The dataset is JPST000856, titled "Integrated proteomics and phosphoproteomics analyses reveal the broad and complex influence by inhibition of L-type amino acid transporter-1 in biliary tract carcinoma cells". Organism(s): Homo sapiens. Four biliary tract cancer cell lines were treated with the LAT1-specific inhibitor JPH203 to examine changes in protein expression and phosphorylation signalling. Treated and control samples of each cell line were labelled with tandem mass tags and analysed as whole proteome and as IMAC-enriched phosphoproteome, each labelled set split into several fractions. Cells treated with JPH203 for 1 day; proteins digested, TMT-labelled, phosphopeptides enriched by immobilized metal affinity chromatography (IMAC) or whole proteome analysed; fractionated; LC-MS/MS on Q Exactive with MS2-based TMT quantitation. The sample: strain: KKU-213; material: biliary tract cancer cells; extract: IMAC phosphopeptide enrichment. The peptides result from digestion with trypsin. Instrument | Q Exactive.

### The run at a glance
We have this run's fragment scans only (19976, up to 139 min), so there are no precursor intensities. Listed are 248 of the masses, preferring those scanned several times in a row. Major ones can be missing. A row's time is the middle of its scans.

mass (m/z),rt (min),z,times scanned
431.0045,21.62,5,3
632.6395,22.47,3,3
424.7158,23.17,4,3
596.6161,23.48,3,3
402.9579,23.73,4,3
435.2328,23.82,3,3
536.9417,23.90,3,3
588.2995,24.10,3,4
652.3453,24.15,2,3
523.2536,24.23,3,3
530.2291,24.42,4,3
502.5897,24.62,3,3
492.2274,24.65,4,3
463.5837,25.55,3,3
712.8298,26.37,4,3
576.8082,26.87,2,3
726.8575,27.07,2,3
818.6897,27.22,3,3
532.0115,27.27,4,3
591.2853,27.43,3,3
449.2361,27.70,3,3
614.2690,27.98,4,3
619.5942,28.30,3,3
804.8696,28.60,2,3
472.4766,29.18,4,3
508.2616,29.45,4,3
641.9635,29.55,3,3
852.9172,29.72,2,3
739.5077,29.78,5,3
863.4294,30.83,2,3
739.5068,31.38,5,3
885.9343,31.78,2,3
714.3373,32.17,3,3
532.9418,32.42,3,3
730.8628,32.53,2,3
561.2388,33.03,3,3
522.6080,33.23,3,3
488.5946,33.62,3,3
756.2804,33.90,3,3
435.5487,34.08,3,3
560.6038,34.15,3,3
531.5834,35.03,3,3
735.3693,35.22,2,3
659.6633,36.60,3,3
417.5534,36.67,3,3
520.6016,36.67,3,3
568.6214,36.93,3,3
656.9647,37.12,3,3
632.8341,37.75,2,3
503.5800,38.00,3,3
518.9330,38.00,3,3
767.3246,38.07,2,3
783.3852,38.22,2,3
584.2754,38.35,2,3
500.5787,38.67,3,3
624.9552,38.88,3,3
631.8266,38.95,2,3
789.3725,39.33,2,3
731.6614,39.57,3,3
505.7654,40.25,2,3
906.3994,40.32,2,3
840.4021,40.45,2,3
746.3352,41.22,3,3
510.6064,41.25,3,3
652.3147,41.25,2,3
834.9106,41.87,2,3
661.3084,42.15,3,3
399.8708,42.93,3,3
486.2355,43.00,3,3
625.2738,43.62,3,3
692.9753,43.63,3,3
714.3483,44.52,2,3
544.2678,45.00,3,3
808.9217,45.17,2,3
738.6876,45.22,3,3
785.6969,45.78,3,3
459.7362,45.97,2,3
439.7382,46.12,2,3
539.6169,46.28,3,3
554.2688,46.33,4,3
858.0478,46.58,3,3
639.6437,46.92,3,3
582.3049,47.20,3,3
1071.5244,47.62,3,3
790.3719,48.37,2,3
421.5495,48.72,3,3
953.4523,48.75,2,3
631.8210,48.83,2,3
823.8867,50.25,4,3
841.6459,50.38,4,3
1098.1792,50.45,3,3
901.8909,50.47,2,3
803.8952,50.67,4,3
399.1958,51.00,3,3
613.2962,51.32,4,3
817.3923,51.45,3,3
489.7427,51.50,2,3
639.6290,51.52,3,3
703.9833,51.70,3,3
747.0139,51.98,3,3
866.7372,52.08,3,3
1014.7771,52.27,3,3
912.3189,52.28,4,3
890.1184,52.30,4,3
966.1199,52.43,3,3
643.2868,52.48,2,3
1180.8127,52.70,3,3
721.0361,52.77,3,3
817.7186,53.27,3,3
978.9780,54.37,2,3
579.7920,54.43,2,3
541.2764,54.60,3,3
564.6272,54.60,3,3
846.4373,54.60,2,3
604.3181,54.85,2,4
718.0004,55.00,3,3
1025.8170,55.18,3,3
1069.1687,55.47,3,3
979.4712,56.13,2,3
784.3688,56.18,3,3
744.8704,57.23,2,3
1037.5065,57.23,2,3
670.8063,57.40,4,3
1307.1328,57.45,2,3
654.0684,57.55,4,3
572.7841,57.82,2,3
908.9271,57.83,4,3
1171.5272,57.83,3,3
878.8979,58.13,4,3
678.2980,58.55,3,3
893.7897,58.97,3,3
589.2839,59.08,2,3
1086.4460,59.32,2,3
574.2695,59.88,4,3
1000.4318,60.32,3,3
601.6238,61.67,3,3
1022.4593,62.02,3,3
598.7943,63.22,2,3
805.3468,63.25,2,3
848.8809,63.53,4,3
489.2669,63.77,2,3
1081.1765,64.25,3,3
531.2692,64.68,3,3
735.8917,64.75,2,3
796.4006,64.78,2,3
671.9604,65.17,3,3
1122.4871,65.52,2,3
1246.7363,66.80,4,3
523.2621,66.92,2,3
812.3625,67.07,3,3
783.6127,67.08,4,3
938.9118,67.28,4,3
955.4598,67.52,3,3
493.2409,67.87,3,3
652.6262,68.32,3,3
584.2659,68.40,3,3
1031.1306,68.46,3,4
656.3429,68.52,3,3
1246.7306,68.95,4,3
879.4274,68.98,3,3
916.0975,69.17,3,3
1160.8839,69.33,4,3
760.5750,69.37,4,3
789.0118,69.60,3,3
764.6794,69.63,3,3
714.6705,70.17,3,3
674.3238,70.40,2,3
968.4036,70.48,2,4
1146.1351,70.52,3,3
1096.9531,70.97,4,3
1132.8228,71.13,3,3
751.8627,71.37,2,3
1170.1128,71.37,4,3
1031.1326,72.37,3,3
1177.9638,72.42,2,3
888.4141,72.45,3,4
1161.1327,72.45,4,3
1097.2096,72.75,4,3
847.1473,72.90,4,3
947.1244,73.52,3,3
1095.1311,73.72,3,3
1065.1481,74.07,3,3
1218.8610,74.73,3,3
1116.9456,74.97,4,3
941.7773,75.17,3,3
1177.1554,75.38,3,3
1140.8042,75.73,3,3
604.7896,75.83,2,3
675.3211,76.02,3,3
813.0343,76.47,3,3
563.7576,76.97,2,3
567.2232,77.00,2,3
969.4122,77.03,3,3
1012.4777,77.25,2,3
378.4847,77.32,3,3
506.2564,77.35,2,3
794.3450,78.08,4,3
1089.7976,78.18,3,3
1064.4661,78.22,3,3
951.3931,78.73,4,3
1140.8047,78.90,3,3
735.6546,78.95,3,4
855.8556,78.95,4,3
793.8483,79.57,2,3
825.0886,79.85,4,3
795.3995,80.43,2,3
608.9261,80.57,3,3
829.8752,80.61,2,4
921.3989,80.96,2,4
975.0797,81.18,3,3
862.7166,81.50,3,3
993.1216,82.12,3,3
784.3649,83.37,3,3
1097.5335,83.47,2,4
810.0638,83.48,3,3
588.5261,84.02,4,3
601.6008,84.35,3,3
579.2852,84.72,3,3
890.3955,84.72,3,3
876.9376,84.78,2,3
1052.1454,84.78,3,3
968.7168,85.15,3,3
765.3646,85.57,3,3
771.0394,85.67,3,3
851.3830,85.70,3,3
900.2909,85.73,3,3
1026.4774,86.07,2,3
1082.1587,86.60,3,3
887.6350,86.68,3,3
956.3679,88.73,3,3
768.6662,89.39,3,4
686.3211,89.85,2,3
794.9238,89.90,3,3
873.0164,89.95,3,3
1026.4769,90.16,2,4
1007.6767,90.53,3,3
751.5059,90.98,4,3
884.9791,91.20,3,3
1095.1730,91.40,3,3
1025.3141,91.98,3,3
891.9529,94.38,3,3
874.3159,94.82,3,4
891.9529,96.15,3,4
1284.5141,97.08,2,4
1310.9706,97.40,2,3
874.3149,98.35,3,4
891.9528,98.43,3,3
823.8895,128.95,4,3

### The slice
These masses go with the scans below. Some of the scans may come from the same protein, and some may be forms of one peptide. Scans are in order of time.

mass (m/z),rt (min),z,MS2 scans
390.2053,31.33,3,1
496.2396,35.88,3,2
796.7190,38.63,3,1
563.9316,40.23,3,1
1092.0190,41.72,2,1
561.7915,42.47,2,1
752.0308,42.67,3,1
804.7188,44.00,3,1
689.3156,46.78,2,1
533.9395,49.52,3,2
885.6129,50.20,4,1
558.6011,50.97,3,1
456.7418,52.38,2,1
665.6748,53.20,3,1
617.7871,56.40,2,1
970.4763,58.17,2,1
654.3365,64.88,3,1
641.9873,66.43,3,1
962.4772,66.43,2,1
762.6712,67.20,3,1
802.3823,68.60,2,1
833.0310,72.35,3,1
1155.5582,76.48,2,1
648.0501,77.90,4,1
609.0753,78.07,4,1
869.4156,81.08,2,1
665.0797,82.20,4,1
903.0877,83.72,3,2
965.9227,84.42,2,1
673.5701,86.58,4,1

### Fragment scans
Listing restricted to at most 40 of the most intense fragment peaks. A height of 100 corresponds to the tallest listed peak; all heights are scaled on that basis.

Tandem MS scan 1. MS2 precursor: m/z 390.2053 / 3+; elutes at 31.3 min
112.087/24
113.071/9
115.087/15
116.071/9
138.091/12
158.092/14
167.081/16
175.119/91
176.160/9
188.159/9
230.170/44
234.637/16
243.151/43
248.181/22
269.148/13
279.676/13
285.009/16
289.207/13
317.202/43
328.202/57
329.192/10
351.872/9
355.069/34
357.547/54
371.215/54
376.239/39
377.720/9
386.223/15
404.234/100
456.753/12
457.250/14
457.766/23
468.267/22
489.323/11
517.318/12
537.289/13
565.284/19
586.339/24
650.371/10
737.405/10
Peak identities:
- y1+, 175.119
- y4++, 243.151
- b1+, 317.202
- b2+, 404.234
- b3+, 517.318
- y1-NH3+, 158.092
- y3-NH3+, 371.215
- y4-NH3+, 468.267
- y4-NH3++, 234.637
- y7-H3PO4++, 377.720
- b2-H2O+, 386.223
- b4-H3PO4+, 586.339
- a1+, 289.207
- a2+, 376.239
- a3+, 489.323
- prec-H3PO4+++, 357.547
- R-NH3 immonium, 112.087
- tag ion, 230.170
Match: (+229.16)-SSLS(+79.97)PGRR
Posterior probability: 0.99
Other possibilities: none found

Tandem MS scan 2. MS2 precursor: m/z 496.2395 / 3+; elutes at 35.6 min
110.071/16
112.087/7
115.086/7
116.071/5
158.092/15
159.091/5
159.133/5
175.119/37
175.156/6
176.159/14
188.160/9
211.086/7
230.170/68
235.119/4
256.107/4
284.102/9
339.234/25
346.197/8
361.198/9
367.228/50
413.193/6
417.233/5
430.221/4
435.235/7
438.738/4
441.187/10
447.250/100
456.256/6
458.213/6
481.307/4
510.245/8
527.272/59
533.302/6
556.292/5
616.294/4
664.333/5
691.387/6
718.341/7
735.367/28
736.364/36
Peak identities: no assignments
Match: unassigned

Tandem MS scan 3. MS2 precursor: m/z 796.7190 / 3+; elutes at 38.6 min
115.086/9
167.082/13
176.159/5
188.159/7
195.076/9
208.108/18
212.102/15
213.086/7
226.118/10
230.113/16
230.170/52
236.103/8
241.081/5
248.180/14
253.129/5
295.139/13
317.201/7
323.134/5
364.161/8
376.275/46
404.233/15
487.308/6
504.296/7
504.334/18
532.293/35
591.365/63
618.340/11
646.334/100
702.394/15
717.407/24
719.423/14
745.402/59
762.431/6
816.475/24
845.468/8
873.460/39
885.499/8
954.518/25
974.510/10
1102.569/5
Peak identities:
- y1+, 376.275
- y2+, 504.334
- y3+, 591.365
- y4+, 719.423
- y5+, 816.475
- b1+, 317.201
- b2+, 404.233
- b3+, 532.293
- b4+, 646.334
- b5+, 745.402
- b6+, 873.460
- b7+, 974.510
- b8+, 1102.569
- y2-NH3+, 487.308
- y4-NH3+, 702.394
- y6-H3PO4+, 885.499
- a3+, 504.296
- a4+, 618.340
- a5+, 717.407
- a6+, 845.468
- internal QT-H2O, 212.102
- internal PQ, 226.118
- internal QT, 230.113
- tag ion, 230.170
Match: (+229.16)-SSQNVQTQESSS(+79.97)PQSQK(+229.16)
Posterior probability: 0.75
Other possibilities: (+229.16)-SSQNVQTQES(+79.97)SSPQSQK(+229.16) (prob. 0.10); (+229.16)-SSQNVQTQESS(+79.97)SPQSQK(+229.16) (prob. 0.10)
The doubt is over which residue is modified.

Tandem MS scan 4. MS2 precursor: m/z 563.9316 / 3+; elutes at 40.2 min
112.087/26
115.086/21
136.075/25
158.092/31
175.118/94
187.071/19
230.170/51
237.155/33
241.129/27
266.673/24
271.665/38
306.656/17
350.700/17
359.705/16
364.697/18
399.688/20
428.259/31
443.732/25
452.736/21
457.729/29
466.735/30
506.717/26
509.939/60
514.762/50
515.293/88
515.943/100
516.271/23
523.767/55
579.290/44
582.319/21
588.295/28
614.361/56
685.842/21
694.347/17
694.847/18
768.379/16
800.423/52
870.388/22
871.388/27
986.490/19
Peak identities:
- y1+, 175.118
- y5+, 579.290
- b2++, 237.155
- b7++, 506.717
- y1-NH3+, 158.092
- y4-CH4SO+, 428.259
- y5-CH4SO+, 515.293
- y6-CH4SO+, 614.361
- y8-CH4SO+, 800.423
- y10-CH4SO+, 986.490
- b3-H3PO4++, 271.665
- b5-H3PO4++, 364.697
- b7-H3PO4++, 457.729
- R-NH3 immonium, 112.087
- tag ion, 230.170
Match: (+229.16)-SRS(+79.97)GEGEVSGLM(+15.99)R
Posterior probability: 0.95
Other possibilities: none found

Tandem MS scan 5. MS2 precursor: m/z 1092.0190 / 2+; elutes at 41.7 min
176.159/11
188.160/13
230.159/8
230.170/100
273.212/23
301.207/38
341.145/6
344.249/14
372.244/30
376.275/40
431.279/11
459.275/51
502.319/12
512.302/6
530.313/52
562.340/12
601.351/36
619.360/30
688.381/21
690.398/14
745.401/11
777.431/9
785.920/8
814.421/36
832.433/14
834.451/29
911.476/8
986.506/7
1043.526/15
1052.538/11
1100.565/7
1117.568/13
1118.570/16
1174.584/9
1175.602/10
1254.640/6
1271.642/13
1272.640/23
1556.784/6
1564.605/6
Peak identities:
- y1+, 376.275
- y3+, 562.340
- y4+, 619.360
- y5+, 690.398
- y6+, 777.431
- y7+, 834.451
- y10+, 1117.568
- y11+, 1174.584
- y12+, 1271.642
- b1+, 301.207
- b2+, 372.244
- b3+, 459.275
- b4+, 530.313
- b5+, 601.351
- b6+, 688.381
- b7+, 745.401
- b4-H2O+, 512.302
- b8-H3PO4+, 814.421
- b9-H3PO4+, 911.476
- a1+, 273.212
- a2+, 344.249
- a3+, 431.279
- a4+, 502.319
- internal GPGE, 341.145
- tag ion, 230.170
- y10+ isotope, 1118.570
Match: (+229.16)-AASAASGS(+79.97)PGPGEGSAGGEK(+229.16)
Posterior probability: 0.99
Other possibilities: none found

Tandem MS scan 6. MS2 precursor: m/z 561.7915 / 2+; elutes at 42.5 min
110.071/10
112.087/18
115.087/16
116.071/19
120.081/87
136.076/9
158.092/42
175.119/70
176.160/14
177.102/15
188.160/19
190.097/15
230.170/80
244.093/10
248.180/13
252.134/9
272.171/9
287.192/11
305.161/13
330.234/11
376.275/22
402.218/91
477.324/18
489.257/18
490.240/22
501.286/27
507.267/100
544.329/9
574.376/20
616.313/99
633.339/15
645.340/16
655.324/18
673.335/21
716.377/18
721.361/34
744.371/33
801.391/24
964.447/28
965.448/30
Peak identities:
- y1+, 175.119
- y4+, 507.267
- y6+, 721.361
- b1+, 287.192
- b2+, 402.218
- b3+, 501.286
- b4+, 616.313
- b5+, 744.371
- b6+, 801.391
- y1-NH3+, 158.092
- y2-NH3+, 305.161
- y4-H2O+, 489.257
- y4-NH3+, 490.240
- a5+, 716.377
- internal DQ, 244.093
- R-NH3 immonium, 112.087
- F immonium, 120.081
- tag ion, 230.170
Match: (+229.16)-GDVDQGFR
Posterior probability: 0.99
Other possibilities: none found

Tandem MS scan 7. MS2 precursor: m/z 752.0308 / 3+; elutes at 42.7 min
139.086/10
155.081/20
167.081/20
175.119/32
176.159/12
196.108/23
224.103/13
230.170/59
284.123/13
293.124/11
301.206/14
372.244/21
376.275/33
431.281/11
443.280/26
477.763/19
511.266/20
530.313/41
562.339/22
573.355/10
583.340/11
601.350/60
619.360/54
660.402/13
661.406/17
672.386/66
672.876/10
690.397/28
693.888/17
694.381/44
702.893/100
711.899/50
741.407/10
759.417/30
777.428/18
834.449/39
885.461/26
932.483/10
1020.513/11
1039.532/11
Against scan 5, this peptide measures about 71.05 Da heavier. Shared peaks include that scan's b1+, b2+, y1+, y3+, y4+, y5+, y6+ and y7+. Moved by the same mass: scan 5's b3+ to 530.313 (b4+ here), b4+ to 601.350 (b5+ here), b5+ to 672.386 (b6+ here), b6+ to 759.417 (b7+ here).
Peak identities:
- y1+, 376.275
- y3+, 562.339
- y4+, 619.360
- y5+, 690.397
- y6+, 777.428
- y7+, 834.449
- y9+, 1020.513
- b1+, 301.206
- b2+, 372.244
- b3+, 443.280
- b4+, 530.313
- b5+, 601.350
- b6+, 672.386
- b7+, 759.417
- b5-H2O+, 583.340
- b7-H2O+, 741.407
- b9-H3PO4+, 885.461
- b11-H3PO4+, 1039.532
- a5+, 573.355
- internal PG, 155.081
- internal PGE, 284.123
- tag ion, 230.170
Match: (+229.16)-AAASAASGS(+79.97)PGPGEGSAGGEK(+229.16)
Posterior probability: 0.98
Other possibilities: none found

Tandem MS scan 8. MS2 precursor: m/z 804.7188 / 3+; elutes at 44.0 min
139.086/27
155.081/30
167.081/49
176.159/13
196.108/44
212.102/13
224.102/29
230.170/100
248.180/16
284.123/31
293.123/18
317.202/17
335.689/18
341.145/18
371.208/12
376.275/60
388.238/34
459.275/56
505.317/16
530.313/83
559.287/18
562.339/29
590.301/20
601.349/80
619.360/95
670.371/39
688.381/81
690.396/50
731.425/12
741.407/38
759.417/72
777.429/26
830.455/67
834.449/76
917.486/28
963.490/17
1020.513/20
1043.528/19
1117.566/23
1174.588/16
Compared with scan 7, this peptide measures about 158.06 Da heavier. Shared peaks include that scan's y1+, y3+, y4+, y5+, y6+, y7+ and y9+. Moved by the same mass: that scan's b1+ to 459.275 (b3+ here), b2+ to 530.313 (b4+ here), b3+ to 601.349 (b5+ here), b4+ to 688.381 (b6+ here), b5+ to 759.417 (b7+ here).
Peak identities:
- y1+, 376.275
- y2+, 505.317
- y3+, 562.339
- y4+, 619.360
- y5+, 690.396
- y6+, 777.429
- y7+, 834.449
- y8+, 963.490
- y9+, 1020.513
- y10+, 1117.566
- y10++, 559.287
- y11+, 1174.588
- b1+, 317.202
- b2+, 388.238
- b3+, 459.275
- b4+, 530.313
- b5+, 601.349
- b6+, 688.381
- b7+, 759.417
- b8+, 830.455
- b9+, 917.486
- b6-H2O+, 670.371
- b7-H2O+, 741.407
- b11-H3PO4+, 1043.528
- a7+, 731.425
- internal PG, 155.081
- internal GPG, 212.102
- internal PGE, 284.123
- internal GPGE, 341.145
- tag ion, 230.170
Match: (+229.16)-SAAAASAASGS(+79.97)PGPGEGSAGGEK(+229.16)
Posterior probability: 0.98
Other possibilities: none found

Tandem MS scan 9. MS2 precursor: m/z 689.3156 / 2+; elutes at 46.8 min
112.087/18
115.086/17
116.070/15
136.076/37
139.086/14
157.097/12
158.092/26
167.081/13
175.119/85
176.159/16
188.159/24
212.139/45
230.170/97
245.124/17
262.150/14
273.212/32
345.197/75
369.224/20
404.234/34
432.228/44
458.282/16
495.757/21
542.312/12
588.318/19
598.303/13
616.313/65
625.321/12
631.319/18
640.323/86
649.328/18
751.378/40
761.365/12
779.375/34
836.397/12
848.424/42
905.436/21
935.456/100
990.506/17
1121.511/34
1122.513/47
Peak identities:
- y1+, 175.119
- y2+, 262.150
- b1+, 345.197
- b2+, 432.228
- b4+, 616.313
- b5+, 779.375
- b6+, 836.397
- y1-NH3+, 158.092
- y2-NH3+, 245.124
- y7-H3PO4+, 751.378
- y8-H3PO4+, 848.424
- y9-H3PO4+, 935.456
- b4-H2O+, 598.303
- b5-H2O+, 761.365
- a2+, 404.234
- a4+, 588.318
- prec-H3PO4++, 640.323
- R-NH3 immonium, 112.087
- Y immonium, 136.076
- tag ion, 230.170
Match: (+229.16)-DSPSYGS(+79.97)LSR
Posterior probability: 0.95
Other possibilities: (+229.16)-DSPSYGSLS(+79.97)R (prob. 0.05)
The doubt is over which residue is modified.

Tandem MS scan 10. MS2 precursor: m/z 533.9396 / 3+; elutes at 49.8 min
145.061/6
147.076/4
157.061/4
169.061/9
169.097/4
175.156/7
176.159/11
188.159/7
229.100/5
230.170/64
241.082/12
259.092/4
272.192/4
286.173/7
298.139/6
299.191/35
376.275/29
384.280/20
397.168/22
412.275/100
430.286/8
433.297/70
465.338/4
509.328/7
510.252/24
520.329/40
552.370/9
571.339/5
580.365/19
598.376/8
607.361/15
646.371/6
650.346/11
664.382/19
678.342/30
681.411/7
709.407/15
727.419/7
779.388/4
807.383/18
Peak identities:
- y1+, 376.275
- y2+, 433.297
- y3+, 520.329
- y4+, 607.361
- y5+, 664.382
- b1+, 397.168
- b2+, 510.252
- b4+, 678.342
- b5+, 807.383
- y5-H2O+, 646.371
- b2-H3PO4+, 412.275
- b3-H3PO4+, 509.328
- b4-H3PO4+, 580.365
- b5-H3PO4+, 709.407
- a4+, 650.346
- a5+, 779.388
- internal GS, 145.061
- internal PA, 169.097
- internal EE-H2O, 241.082
- internal EE, 259.092
- internal PAE, 298.139
- tag ion, 230.170
Match: (+229.16)-S(+79.97)LPAEEGSSGK(+229.16)
Posterior probability: 0.99
Other possibilities: none found

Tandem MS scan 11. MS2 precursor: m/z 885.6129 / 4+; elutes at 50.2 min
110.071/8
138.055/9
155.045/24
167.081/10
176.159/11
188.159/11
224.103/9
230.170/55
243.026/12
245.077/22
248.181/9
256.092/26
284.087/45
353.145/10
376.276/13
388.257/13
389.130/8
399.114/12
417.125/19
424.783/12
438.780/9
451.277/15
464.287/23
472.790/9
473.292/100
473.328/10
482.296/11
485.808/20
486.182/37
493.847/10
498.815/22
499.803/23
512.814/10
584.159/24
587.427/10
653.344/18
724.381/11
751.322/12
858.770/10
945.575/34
Peak identities: no assignments
Match: unknown

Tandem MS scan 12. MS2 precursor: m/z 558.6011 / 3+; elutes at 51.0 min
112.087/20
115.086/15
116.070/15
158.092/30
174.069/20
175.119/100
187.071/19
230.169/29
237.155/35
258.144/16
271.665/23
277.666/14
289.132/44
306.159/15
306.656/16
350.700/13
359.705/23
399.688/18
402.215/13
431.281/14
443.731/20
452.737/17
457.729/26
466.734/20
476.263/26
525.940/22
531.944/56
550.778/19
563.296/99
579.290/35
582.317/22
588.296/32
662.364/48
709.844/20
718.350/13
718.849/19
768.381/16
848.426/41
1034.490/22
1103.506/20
Against scan 4, this peptide measures about 15.99 Da lighter. The peaks in common include scan 4's b2++ and y1+. Shifted by that mass: scan 4's y5+ to 563.296.
Peak identities:
- y1+, 175.119
- y2+, 306.159
- y4+, 476.263
- y5+, 563.296
- y6+, 662.364
- y8+, 848.426
- y10+, 1034.490
- b2++, 237.155
- y1-NH3+, 158.092
- y2-NH3+, 289.132
- y3-NH3+, 402.215
- y11-H3PO4+, 1103.506
- b3-H3PO4++, 271.665
- b7-H3PO4++, 457.729
- b9-H3PO4++, 550.778
- b10-H3PO4++, 579.290
- prec-H3PO4+++, 525.940
- internal GE, 187.071
- internal SGL, 258.144
- R-NH3 immonium, 112.087
- tag ion, 230.169
Match: (+229.16)-SRS(+79.97)GEGEVSGLMR
Posterior probability: 0.98
Other possibilities: none found

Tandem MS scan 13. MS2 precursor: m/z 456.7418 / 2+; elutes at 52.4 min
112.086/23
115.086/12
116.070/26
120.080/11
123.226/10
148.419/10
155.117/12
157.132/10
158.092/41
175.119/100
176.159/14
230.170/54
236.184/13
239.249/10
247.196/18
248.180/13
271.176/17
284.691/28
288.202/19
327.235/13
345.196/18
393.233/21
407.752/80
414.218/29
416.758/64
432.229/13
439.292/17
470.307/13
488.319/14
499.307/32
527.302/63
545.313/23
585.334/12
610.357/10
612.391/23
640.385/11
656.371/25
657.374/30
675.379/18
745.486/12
Peak identities: no assignments
Match: no peptide assigned

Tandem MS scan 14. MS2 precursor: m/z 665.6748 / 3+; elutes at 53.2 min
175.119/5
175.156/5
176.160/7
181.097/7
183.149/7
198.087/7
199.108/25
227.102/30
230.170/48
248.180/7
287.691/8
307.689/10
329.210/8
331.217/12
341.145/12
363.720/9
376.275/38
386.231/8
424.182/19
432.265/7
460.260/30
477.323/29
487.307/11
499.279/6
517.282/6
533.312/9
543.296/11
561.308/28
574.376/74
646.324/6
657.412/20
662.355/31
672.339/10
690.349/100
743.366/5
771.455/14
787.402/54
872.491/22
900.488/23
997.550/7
Peak identities:
- y1+, 376.275
- y2+, 477.323
- y3+, 574.376
- y3++, 287.691
- b1+, 331.217
- b2+, 460.260
- b3+, 561.308
- b4+, 690.349
- b5+, 787.402
- b6+, 900.488
- y4-H3PO4+, 657.412
- y4-H3PO4++, 329.210
- y5-H3PO4+, 771.455
- y5-H3PO4++, 386.231
- y7-H3PO4++, 499.279
- b3-H2O+, 543.296
- b4-H2O+, 672.339
- a2+, 432.265
- a3+, 533.312
- a4+, 662.355
- a6+, 872.491
- internal PT-H2O, 181.097
- internal PT, 199.108
- internal EP, 227.102
- internal PEN, 341.145
- tag ion, 230.170
Match: (+229.16)-TETEPIPENT(+79.97)PTK(+229.16)
Posterior probability: 0.99
Other possibilities: none found

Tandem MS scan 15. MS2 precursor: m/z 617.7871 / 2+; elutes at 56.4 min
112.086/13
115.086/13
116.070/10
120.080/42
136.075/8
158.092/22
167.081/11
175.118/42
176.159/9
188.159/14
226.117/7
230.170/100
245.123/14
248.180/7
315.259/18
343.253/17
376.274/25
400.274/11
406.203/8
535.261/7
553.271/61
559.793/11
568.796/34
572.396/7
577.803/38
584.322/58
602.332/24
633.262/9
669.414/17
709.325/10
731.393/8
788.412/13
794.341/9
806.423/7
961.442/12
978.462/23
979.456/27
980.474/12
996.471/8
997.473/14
Peak identities:
- y1+, 175.118
- b1+, 343.253
- b2+, 400.274
- b4+, 602.332
- b6+, 806.423
- y1-NH3+, 158.092
- y2-NH3+, 245.123
- y5-H3PO4+, 535.261
- y8-H3PO4+, 794.341
- b4-H2O+, 584.322
- b5-H2O+, 731.393
- b6-H2O+, 788.412
- a1+, 315.259
- prec-H3PO4++, 568.796
- R-NH3 immonium, 112.086
- F immonium, 120.080
- tag ion, 230.170
Match: (+229.16)-LGSDFGS(+79.97)SR
Posterior probability: 0.85
Other possibilities: none found

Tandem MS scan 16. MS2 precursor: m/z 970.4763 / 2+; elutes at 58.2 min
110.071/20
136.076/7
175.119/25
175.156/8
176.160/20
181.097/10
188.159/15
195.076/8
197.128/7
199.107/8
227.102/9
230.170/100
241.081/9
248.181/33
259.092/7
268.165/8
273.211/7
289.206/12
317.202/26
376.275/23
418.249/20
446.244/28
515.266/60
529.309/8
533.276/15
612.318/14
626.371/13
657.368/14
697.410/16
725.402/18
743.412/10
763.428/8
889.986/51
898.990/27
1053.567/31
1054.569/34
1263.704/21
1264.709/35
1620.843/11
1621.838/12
Peak identities:
- y1+, 175.119
- b1+, 317.202
- b2+, 446.244
- b3+, 533.276
- b5+, 743.412
- b3-H2O+, 515.266
- b4-H2O+, 612.318
- b5-H2O+, 725.402
- a1+, 289.206
- a2+, 418.249
- internal PVA, 268.165
- tag ion, 230.170
Match: (+229.16)-SESPIPVAEQGT(+79.97)LM(+15.99)R
Posterior probability: 0.80
Other possibilities: (+229.16)-SES(+79.97)PIPVAEQGTLM(+15.99)R (prob. 0.10)
The doubt is over which residue is modified.

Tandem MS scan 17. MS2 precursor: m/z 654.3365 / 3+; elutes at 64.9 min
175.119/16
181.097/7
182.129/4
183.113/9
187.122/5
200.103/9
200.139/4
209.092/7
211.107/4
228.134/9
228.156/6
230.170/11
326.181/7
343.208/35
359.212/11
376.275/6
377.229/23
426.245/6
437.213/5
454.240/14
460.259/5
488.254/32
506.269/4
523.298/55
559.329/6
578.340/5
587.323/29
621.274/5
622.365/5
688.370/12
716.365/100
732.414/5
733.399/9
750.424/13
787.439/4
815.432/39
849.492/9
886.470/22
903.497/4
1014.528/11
Peak identities:
- y1+, 175.119
- y3+, 343.208
- y5+, 621.274
- b1+, 359.212
- b2+, 488.254
- b3+, 587.323
- b4+, 716.365
- b5+, 815.432
- b6+, 886.470
- b7+, 1014.528
- y3-NH3+, 326.181
- y4-H3PO4+, 426.245
- y5-H3PO4+, 523.298
- y6-H3PO4+, 622.365
- y7-H3PO4+, 750.424
- y8-H3PO4+, 849.492
- a2+, 460.259
- a3+, 559.329
- a4+, 688.370
- a5+, 787.439
- internal AQ, 200.103
- internal QV-CO, 200.139
- internal QV, 228.134
- tag ion, 230.170
Match: (+229.16)-EEVEVAQVQVPT(+79.97)PAR
Posterior probability: 0.99
Other possibilities: none found

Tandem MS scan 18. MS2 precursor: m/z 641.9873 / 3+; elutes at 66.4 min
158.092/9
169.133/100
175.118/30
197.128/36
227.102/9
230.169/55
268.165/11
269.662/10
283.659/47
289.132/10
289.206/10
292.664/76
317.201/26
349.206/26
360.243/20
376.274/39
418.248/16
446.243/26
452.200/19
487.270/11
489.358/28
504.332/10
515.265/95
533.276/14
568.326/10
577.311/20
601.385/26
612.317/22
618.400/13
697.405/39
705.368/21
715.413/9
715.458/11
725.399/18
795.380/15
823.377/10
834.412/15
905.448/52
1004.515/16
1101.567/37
Peak identities:
- y1+, 175.118
- y5+, 577.311
- y6+, 705.368
- y7+, 834.412
- y8+, 905.448
- y9+, 1004.515
- y10+, 1101.567
- b1+, 317.201
- b2+, 446.243
- b5+, 823.377
- y1-NH3+, 158.092
- y2-NH3+, 289.132
- b3-H3PO4+, 515.265
- b4-H3PO4+, 612.317
- b5-H3PO4+, 725.399
- a1+, 289.206
- a2+, 418.248
- a5+, 795.380
- internal PV-CO, 169.133
- internal PV, 197.128
- internal PVA, 268.165
- tag ion, 230.169
Match: (+229.16)-SES(+79.97)PIPVAEQGTLMR
Posterior probability: 0.99
Other possibilities: none found

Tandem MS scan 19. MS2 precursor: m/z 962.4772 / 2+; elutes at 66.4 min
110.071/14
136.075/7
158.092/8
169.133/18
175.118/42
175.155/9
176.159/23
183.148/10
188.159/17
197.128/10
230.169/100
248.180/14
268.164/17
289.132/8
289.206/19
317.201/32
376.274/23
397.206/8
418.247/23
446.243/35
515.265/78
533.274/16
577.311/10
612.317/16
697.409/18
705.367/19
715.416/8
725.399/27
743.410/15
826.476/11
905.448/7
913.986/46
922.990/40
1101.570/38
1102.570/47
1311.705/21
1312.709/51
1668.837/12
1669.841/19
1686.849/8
The same neutral mass as scan 18, at another charge and at about the same time. The peaks in common include scan 18's b1+, b2+, y1+, y5+, y6+, y8+ and y10+.
Peak identities:
- y1+, 175.118
- y5+, 577.311
- y6+, 705.367
- y8+, 905.448
- y10+, 1101.570
- y12+, 1311.705
- b1+, 317.201
- b2+, 446.243
- y1-NH3+, 158.092
- y2-NH3+, 289.132
- b3-H3PO4+, 515.265
- b4-H3PO4+, 612.317
- b5-H3PO4+, 725.399
- a1+, 289.206
- a2+, 418.247
- internal PV-CO, 169.133
- internal PV, 197.128
- internal PVA, 268.164
- internal PVAE, 397.206
- tag ion, 230.169
- y10+ isotope, 1102.570
Match: (+229.16)-SES(+79.97)PIPVAEQGTLMR
Posterior probability: 0.99
Other possibilities: none found

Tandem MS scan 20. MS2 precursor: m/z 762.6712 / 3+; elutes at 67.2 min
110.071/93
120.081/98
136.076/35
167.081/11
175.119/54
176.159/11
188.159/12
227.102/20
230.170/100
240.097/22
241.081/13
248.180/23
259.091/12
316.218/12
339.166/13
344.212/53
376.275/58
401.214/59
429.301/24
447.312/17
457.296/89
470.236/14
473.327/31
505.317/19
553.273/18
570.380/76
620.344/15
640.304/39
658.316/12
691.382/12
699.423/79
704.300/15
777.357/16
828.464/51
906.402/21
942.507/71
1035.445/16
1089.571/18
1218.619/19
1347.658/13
Peak identities:
- y1+, 175.119
- y3+, 401.214
- b1+, 344.212
- b2+, 457.296
- b3+, 570.380
- b4+, 699.423
- b5+, 828.464
- b6+, 942.507
- b7+, 1089.571
- b8+, 1218.619
- b9+, 1347.658
- y4-H3PO4+, 470.236
- y6-H3PO4+, 704.300
- a1+, 316.218
- a2+, 429.301
- internal PE, 227.102
- internal EE-H2O, 241.081
- internal EE, 259.091
- H immonium, 110.071
- F immonium, 120.081
- tag ion, 230.170
Match: (+229.16)-NLLEENFEEHSM(+15.99)S(+79.97)PER
Posterior probability: 0.95
Other possibilities: none found

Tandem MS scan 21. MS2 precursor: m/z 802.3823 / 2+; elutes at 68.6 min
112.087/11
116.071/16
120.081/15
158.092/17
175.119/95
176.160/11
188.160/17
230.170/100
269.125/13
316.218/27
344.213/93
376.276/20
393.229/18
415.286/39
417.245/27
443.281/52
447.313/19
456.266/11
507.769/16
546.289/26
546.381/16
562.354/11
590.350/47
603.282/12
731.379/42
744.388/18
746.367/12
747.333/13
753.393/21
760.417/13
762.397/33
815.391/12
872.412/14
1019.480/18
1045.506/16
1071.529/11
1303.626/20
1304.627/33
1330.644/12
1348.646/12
Peak identities:
- y1+, 175.119
- y3+, 417.245
- y4+, 546.289
- y6+, 746.367
- b1+, 344.213
- b2+, 443.281
- b3+, 590.350
- y1-NH3+, 158.092
- y7-H3PO4+, 815.391
- b5-H3PO4+, 760.417
- a1+, 316.218
- a2+, 415.286
- a3+, 562.354
- prec-H3PO4++, 753.393
- R-NH3 immonium, 112.087
- F immonium, 120.081
- tag ion, 230.170
Match: (+229.16)-NVFTS(+79.97)AEELER
Posterior probability: 0.95
Other possibilities: none found

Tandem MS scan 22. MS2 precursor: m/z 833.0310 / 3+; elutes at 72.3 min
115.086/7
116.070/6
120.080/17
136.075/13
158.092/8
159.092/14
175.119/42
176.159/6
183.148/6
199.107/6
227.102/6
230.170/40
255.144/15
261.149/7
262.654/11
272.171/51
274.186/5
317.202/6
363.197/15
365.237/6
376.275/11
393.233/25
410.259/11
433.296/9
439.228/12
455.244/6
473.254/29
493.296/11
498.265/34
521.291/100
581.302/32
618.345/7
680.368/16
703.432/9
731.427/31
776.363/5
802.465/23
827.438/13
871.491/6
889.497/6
Peak identities:
- y1+, 175.119
- y2+, 272.171
- y4+, 498.265
- b1+, 393.233
- b2+, 521.291
- b3+, 618.345
- b4+, 731.427
- b5+, 802.465
- b6+, 889.497
- y1-NH3+, 158.092
- y2-NH3+, 255.144
- y5-H3PO4+, 581.302
- y6-H3PO4+, 680.368
- y7-H3PO4+, 827.438
- b6-H2O+, 871.491
- a1+, 365.237
- a2+, 493.296
- a4+, 703.432
- internal PE-CO, 199.107
- internal PE, 227.102
- F immonium, 120.080
- Y immonium, 136.075
- tag ion, 230.170
Match: (+229.16)-YQPLASTAS(+79.97)DNDFVT(+79.97)PEPR
Posterior probability: 0.55
Other possibilities: (+229.16)-YQPLAST(+79.97)ASDNDFVT(+79.97)PEPR (prob. 0.40)
The doubt is over which residue is modified.

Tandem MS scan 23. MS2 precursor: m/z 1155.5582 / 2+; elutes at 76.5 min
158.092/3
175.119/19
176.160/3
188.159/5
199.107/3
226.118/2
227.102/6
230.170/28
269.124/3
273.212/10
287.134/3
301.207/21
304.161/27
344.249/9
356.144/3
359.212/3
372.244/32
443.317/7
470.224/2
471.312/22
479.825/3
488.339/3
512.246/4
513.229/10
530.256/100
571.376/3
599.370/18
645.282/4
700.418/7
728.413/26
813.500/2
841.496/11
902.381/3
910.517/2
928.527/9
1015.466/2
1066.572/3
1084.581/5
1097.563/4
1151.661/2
Peak identities:
- y1+, 175.119
- y2+, 304.161
- y4+, 530.256
- y5+, 645.282
- y8+, 902.381
- y9+, 1015.466
- b1+, 301.207
- b2+, 372.244
- b3+, 471.312
- b4+, 599.370
- b5+, 728.413
- b6+, 841.496
- b7+, 928.527
- y1-NH3+, 158.092
- y2-NH3+, 287.134
- y4-H2O+, 512.246
- y4-NH3+, 513.229
- b7-H2O+, 910.517
- b9-H3PO4+, 1084.581
- a1+, 273.212
- a2+, 344.249
- a3+, 443.317
- a4+, 571.376
- a5+, 700.418
- a6+, 813.500
- internal PE-CO, 199.107
- internal PE, 227.102
- internal PEE, 356.144
- tag ion, 230.170
Match: (+229.16)-AAVQELSSS(+79.97)ILAGEDPEER
Posterior probability: 0.60
Other possibilities: (+229.16)-AAVQELSS(+79.97)SILAGEDPEER (prob. 0.35)
The doubt is over which residue is modified.

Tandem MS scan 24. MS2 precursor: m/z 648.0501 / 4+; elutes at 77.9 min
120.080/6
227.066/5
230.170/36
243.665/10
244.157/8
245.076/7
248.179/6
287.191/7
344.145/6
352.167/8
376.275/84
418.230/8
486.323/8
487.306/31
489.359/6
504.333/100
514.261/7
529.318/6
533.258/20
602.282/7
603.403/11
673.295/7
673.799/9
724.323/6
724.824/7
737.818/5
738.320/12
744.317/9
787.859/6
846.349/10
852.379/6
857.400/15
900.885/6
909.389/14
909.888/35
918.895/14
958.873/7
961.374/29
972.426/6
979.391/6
Peak identities:
- y1+, 376.275
- y2+, 504.333
- y3+, 603.403
- b1+, 287.191
- b2+, 418.230
- b3+, 533.258
- y2-H2O+, 486.323
- y2-NH3+, 487.306
- y2-NH3++, 244.157
- b4-H3PO4+, 602.282
- b6-H3PO4+, 846.349
- b7-H3PO4+, 961.374
- b10-H3PO4++, 673.295
- b11-H3PO4++, 737.818
- b14-H3PO4++, 909.389
- internal ED-H2O, 227.066
- internal ED, 245.076
- internal DDL, 344.145
- internal LRDE, 514.261
- tag ion, 230.170
- b10-H3PO4++ isotope, 673.799
Match: (+229.16)-GMDS(+79.97)EDDLRDEVEDAVQK(+229.16)
Posterior probability: 0.99
Other possibilities: none found

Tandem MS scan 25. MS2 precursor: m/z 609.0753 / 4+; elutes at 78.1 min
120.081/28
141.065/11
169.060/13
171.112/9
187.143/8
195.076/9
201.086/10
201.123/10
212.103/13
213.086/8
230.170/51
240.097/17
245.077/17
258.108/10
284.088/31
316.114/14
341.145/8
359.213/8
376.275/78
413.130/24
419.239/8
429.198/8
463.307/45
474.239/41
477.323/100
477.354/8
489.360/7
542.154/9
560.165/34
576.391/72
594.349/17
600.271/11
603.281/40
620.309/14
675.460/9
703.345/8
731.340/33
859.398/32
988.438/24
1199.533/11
Peak identities:
- y1+, 376.275
- y2+, 477.323
- y3+, 576.391
- y4+, 675.460
- b1+, 359.213
- b2+, 474.239
- b3+, 603.281
- b4+, 731.340
- b5+, 859.398
- b6+, 988.438
- b8-H2O+, 1199.533
- a4+, 703.345
- internal AE, 201.086
- internal VT, 201.123
- internal EQ-H2O, 240.097
- internal DE, 245.077
- internal EQ, 258.108
- internal AED, 316.114
- internal IAED, 429.198
- tag ion, 230.170
Match: (+229.16)-EDEQQEQTIAEDLVVTK(+229.16)
Posterior probability: 0.99
Other possibilities: none found

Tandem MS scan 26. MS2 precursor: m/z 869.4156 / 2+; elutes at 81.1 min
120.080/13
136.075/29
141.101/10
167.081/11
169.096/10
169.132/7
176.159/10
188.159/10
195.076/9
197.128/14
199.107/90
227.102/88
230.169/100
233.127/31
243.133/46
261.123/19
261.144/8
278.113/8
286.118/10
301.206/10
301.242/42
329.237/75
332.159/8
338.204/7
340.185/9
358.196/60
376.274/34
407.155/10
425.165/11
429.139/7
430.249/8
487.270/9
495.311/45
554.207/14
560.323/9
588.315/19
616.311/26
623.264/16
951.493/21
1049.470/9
Peak identities:
- y2+, 261.144
- y3+, 358.196
- b1+, 329.237
- b7+, 1049.470
- y2-H2O+, 243.133
- y3-H2O+, 340.185
- b3-H3PO4+, 495.311
- b7-H3PO4+, 951.493
- a1+, 301.242
- internal PYA, 332.159
- Y immonium, 136.075
- tag ion, 230.169
Match: (+229.16)-VPS(+79.97)PTEEPYAPEL
Posterior probability: 0.85
Other possibilities: none found

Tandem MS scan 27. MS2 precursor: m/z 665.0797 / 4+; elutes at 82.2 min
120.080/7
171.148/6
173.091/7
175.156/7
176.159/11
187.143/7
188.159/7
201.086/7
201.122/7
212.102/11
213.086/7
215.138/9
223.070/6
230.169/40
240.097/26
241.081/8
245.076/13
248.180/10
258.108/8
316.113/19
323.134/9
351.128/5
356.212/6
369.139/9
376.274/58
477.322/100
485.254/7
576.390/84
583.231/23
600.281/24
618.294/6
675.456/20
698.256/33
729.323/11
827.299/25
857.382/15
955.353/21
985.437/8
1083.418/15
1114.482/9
Compared with scan 25, the neutral mass is about 224.02 Da heavier. The peaks in common include scan 25's y1+, y2+, y3+ and y4+. Moved by the same mass: that scan's b1+ to 583.231 (b3+ here), b2+ to 698.256 (b4+ here), b3+ to 827.299 (b5+ here), b4+ to 955.353 (b6+ here), b5+ to 1083.418 (b7+ here).
Peak identities:
- y1+, 376.274
- y2+, 477.322
- y3+, 576.390
- y4+, 675.456
- b3+, 583.231
- b4+, 698.256
- b5+, 827.299
- b6+, 955.353
- b7+, 1083.418
- b2-H3PO4+, 356.212
- b3-H3PO4+, 485.254
- b4-H3PO4+, 600.281
- b5-H3PO4+, 729.323
- b6-H3PO4+, 857.382
- b7-H3PO4+, 985.437
- b8-H3PO4+, 1114.482
- internal AE-CO, 173.091
- internal TI-CO, 187.143
- internal AE, 201.086
- internal VT, 201.122
- internal TI, 215.138
- internal EQ-H2O, 240.097
- internal ED, 245.076
- internal EQ, 258.108
- internal AED, 316.113
- tag ion, 230.169
Match: (+229.16)-S(+79.97)GEDEQQEQTIAEDLVVTK(+229.16)
Posterior probability: 0.99
Other possibilities: none found

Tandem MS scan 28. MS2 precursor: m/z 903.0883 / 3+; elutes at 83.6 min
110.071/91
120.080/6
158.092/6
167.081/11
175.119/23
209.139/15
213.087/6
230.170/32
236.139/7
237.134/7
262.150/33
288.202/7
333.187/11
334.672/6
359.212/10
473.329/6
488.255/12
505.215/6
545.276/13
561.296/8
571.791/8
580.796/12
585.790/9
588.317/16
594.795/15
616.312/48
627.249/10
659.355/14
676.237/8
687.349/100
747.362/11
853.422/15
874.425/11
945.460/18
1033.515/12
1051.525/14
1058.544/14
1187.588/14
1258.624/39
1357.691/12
Peak identities:
- y1+, 175.119
- y3+, 333.187
- y5+, 561.296
- b1+, 359.212
- b2+, 488.255
- b3+, 545.276
- b4+, 616.312
- b5+, 687.349
- y1-NH3+, 158.092
- y8-CH4SO+, 874.425
- y9-CH4SO+, 945.460
- y10-CH4SO+, 1058.544
- y11-CH4SO+, 1187.588
- y12-CH4SO+, 1258.624
- y13-CH4SO+, 1357.691
- b7-H3PO4+, 853.422
- b9-H3PO4+, 1051.525
- b10-H3PO4++, 594.795
- a4+, 588.317
- a5+, 659.355
- internal HV-CO, 209.139
- internal HV, 237.134
- H immonium, 110.071
- tag ion, 230.170
Match: (+229.16)-EEGAAPS(+79.97)PTHVAELATM(+15.99)EVESAR
Posterior probability: 0.80
Other possibilities: (+229.16)-EEGAAPSPT(+79.97)HVAELATM(+15.99)EVESAR (prob. 0.15)
The doubt is over which residue is modified.

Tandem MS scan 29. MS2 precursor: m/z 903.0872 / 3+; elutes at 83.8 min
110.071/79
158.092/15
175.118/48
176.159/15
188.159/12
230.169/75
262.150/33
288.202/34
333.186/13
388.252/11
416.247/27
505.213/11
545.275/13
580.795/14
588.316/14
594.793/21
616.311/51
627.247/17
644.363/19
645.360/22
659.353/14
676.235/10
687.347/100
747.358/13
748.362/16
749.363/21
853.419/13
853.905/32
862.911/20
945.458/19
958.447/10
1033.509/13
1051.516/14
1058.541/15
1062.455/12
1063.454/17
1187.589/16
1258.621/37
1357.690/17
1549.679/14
Peak identities:
- y1+, 175.118
- y3+, 333.186
- b3+, 545.275
- b4+, 616.311
- b5+, 687.347
- y1-NH3+, 158.092
- y9-CH4SO+, 945.458
- y10-CH4SO+, 1058.541
- y11-CH4SO+, 1187.589
- y12-CH4SO+, 1258.621
- y13-CH4SO+, 1357.690
- b7-H3PO4+, 853.419
- b9-H3PO4+, 1051.516
- b10-H3PO4++, 594.793
- a4+, 588.316
- a5+, 659.353
- H immonium, 110.071
- tag ion, 230.169
Match: (+229.16)-EEGAAPS(+79.97)PTHVAELATM(+15.99)EVESAR
Posterior probability: 0.70
Other possibilities: (+229.16)-EEGAAPSPT(+79.97)HVAELATM(+15.99)EVESAR (prob. 0.15)
The doubt is over which residue is modified.

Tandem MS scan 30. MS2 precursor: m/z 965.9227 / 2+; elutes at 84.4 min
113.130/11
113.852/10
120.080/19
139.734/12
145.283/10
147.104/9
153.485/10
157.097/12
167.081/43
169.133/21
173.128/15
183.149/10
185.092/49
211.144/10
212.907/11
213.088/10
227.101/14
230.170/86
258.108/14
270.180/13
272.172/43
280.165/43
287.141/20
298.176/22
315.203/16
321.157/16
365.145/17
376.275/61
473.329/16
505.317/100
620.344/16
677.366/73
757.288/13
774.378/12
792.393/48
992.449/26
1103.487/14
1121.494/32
Peak identities:
- y1+, 376.275
- y2+, 505.317
- y3+, 620.344
- y4+, 677.366
- y5+, 792.393
- b2+, 287.141
- y5-H2O+, 774.378
- y7-H3PO4+, 992.449
- y8-H3PO4+, 1121.494
- internal LPS-H2O, 280.165
- internal LPS, 298.176
- tag ion, 230.170
Match: (+42.01)-MLPSLQES(+79.97)MDGDEK(+229.16)
Posterior probability: 0.99
Other possibilities: none found

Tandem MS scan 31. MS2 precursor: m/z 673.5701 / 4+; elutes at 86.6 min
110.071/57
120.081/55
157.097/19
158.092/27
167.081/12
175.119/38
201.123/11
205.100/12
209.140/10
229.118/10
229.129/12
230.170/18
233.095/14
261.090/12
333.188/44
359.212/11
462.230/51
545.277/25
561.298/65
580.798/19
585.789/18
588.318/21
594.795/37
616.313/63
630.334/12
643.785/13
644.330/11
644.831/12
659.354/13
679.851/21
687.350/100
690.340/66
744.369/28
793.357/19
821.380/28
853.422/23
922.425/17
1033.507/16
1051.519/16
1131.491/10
Peak identities:
- y1+, 175.119
- y3+, 333.188
- y4+, 462.230
- y5+, 561.298
- y6+, 690.340
- y7+, 821.380
- y8+, 922.425
- b1+, 359.212
- b3+, 545.277
- b4+, 616.313
- b5+, 687.350
- b10++, 643.785
- b13++, 793.357
- y1-NH3+, 158.092
- y2-NH3+, 229.129
- b7-H3PO4+, 853.422
- b9-H3PO4+, 1051.519
- b9-H2O+, 1131.491
- b10-H3PO4++, 594.795
- b11-H3PO4++, 644.330
- b12-H3PO4++, 679.851
- b13-H3PO4++, 744.369
- a4+, 588.318
- a5+, 659.354
- internal EV-CO, 201.123
- internal TM-CO, 205.100
- internal EV, 229.118
- internal TM, 233.095
- internal ME, 261.090
- H immonium, 110.071
- tag ion, 230.170
- b11-H3PO4++ isotope, 644.831
Match: (+229.16)-EEGAAPS(+79.97)PTHVAELATMEVESAR
Posterior probability: 0.95
Other possibilities: (+229.16)-EEGAAPSPT(+79.97)HVAELATMEVESAR (prob. 0.05)
The doubt is over which residue is modified.

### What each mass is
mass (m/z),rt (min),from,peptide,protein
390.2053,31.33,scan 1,(+229.16)-SSLS(+79.97)PGRR,ZBED6
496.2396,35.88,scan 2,unassigned,-
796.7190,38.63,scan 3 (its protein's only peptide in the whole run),(+229.16)-SSQNVQTQESSS(+79.97)PQSQK(+229.16) (site uncertain),QSER1 (rests on one peptide)
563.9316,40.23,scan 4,(+229.16)-SRS(+79.97)GEGEVSGLM(+15.99)R,TRIM28
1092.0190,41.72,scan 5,(+229.16)-AASAASGS(+79.97)PGPGEGSAGGEK(+229.16),TRIM28
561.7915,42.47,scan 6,(+229.16)-GDVDQGFR,MYBBP1A
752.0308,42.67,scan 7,(+229.16)-AAASAASGS(+79.97)PGPGEGSAGGEK(+229.16),TRIM28
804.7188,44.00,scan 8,(+229.16)-SAAAASAASGS(+79.97)PGPGEGSAGGEK(+229.16),TRIM28
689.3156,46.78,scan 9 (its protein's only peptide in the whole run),(+229.16)-DSPSYGS(+79.97)LSR (site uncertain),ARVCF (rests on one peptide)
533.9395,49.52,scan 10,(+229.16)-S(+79.97)LPAEEGSSGK(+229.16),GPATCH8
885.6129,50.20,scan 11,unassigned,-
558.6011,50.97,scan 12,(+229.16)-SRS(+79.97)GEGEVSGLMR,TRIM28
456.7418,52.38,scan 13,unassigned,-
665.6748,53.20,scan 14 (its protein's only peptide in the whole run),(+229.16)-TETEPIPENT(+79.97)PTK(+229.16),NHS (rests on one peptide)
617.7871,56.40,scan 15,(+229.16)-LGSDFGS(+79.97)SR,-
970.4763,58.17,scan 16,(+229.16)-SESPIPVAEQGT(+79.97)LM(+15.99)R (site uncertain),ZBED6
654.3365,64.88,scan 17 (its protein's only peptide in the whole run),(+229.16)-EEVEVAQVQVPT(+79.97)PAR,TRMT1L (rests on one peptide)
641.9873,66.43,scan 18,(+229.16)-SES(+79.97)PIPVAEQGTLMR,ZBED6
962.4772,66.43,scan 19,(+229.16)-SES(+79.97)PIPVAEQGTLMR,ZBED6
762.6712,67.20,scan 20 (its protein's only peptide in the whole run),(+229.16)-NLLEENFEEHSM(+15.99)S(+79.97)PER,BRCA1 (rests on one peptide)
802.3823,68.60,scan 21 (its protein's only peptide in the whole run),(+229.16)-NVFTS(+79.97)AEELER,EVA1A (or a close relative) (rests on one peptide)
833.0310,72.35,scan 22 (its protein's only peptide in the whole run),(+229.16)-YQPLASTAS(+79.97)DNDFVT(+79.97)PEPR (site uncertain),NCAPD2 (rests on one peptide)
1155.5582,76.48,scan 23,(+229.16)-AAVQELSSS(+79.97)ILAGEDPEER (site uncertain),PSEN1
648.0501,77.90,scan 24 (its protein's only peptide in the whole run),(+229.16)-GMDS(+79.97)EDDLRDEVEDAVQK(+229.16),OTUD3 (rests on one peptide)
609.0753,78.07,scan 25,(+229.16)-EDEQQEQTIAEDLVVTK(+229.16),PA2G4
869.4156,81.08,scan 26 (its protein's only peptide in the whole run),(+229.16)-VPS(+79.97)PTEEPYAPEL,MFSD5 (rests on one peptide)
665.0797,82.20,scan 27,(+229.16)-S(+79.97)GEDEQQEQTIAEDLVVTK(+229.16),PA2G4
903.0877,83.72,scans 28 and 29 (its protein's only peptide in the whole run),(+229.16)-EEGAAPS(+79.97)PTHVAELATM(+15.99)EVESAR (site uncertain),SNX15 (rests on one peptide)
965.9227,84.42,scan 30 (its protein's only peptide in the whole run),(+42.01)-MLPSLQES(+79.97)MDGDEK(+229.16),C17orf75 (rests on one peptide)
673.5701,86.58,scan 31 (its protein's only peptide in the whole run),(+229.16)-EEGAAPS(+79.97)PTHVAELATMEVESAR (site uncertain),SNX15 (rests on one peptide)

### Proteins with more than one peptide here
- Scans 1, 16, 18 and 19: 2 peptides of Zinc finger BED domain-containing protein 6 (ZBED6, P86452). These scans cover residues 11-18 and 379-393 of its 979 residues.
- Scans 4, 5, 7, 8 and 12: 4 peptides of Transcription intermediary factor 1-beta (TRIM28, Q13263). These scans cover residues 9-31 and 471-483 of its 835 residues.
- Scans 25 and 27: 2 peptides of Proliferation-associated protein 2G4 (PA2G4, Q9UQ80). These scans cover residues 2-20 of its 394 residues.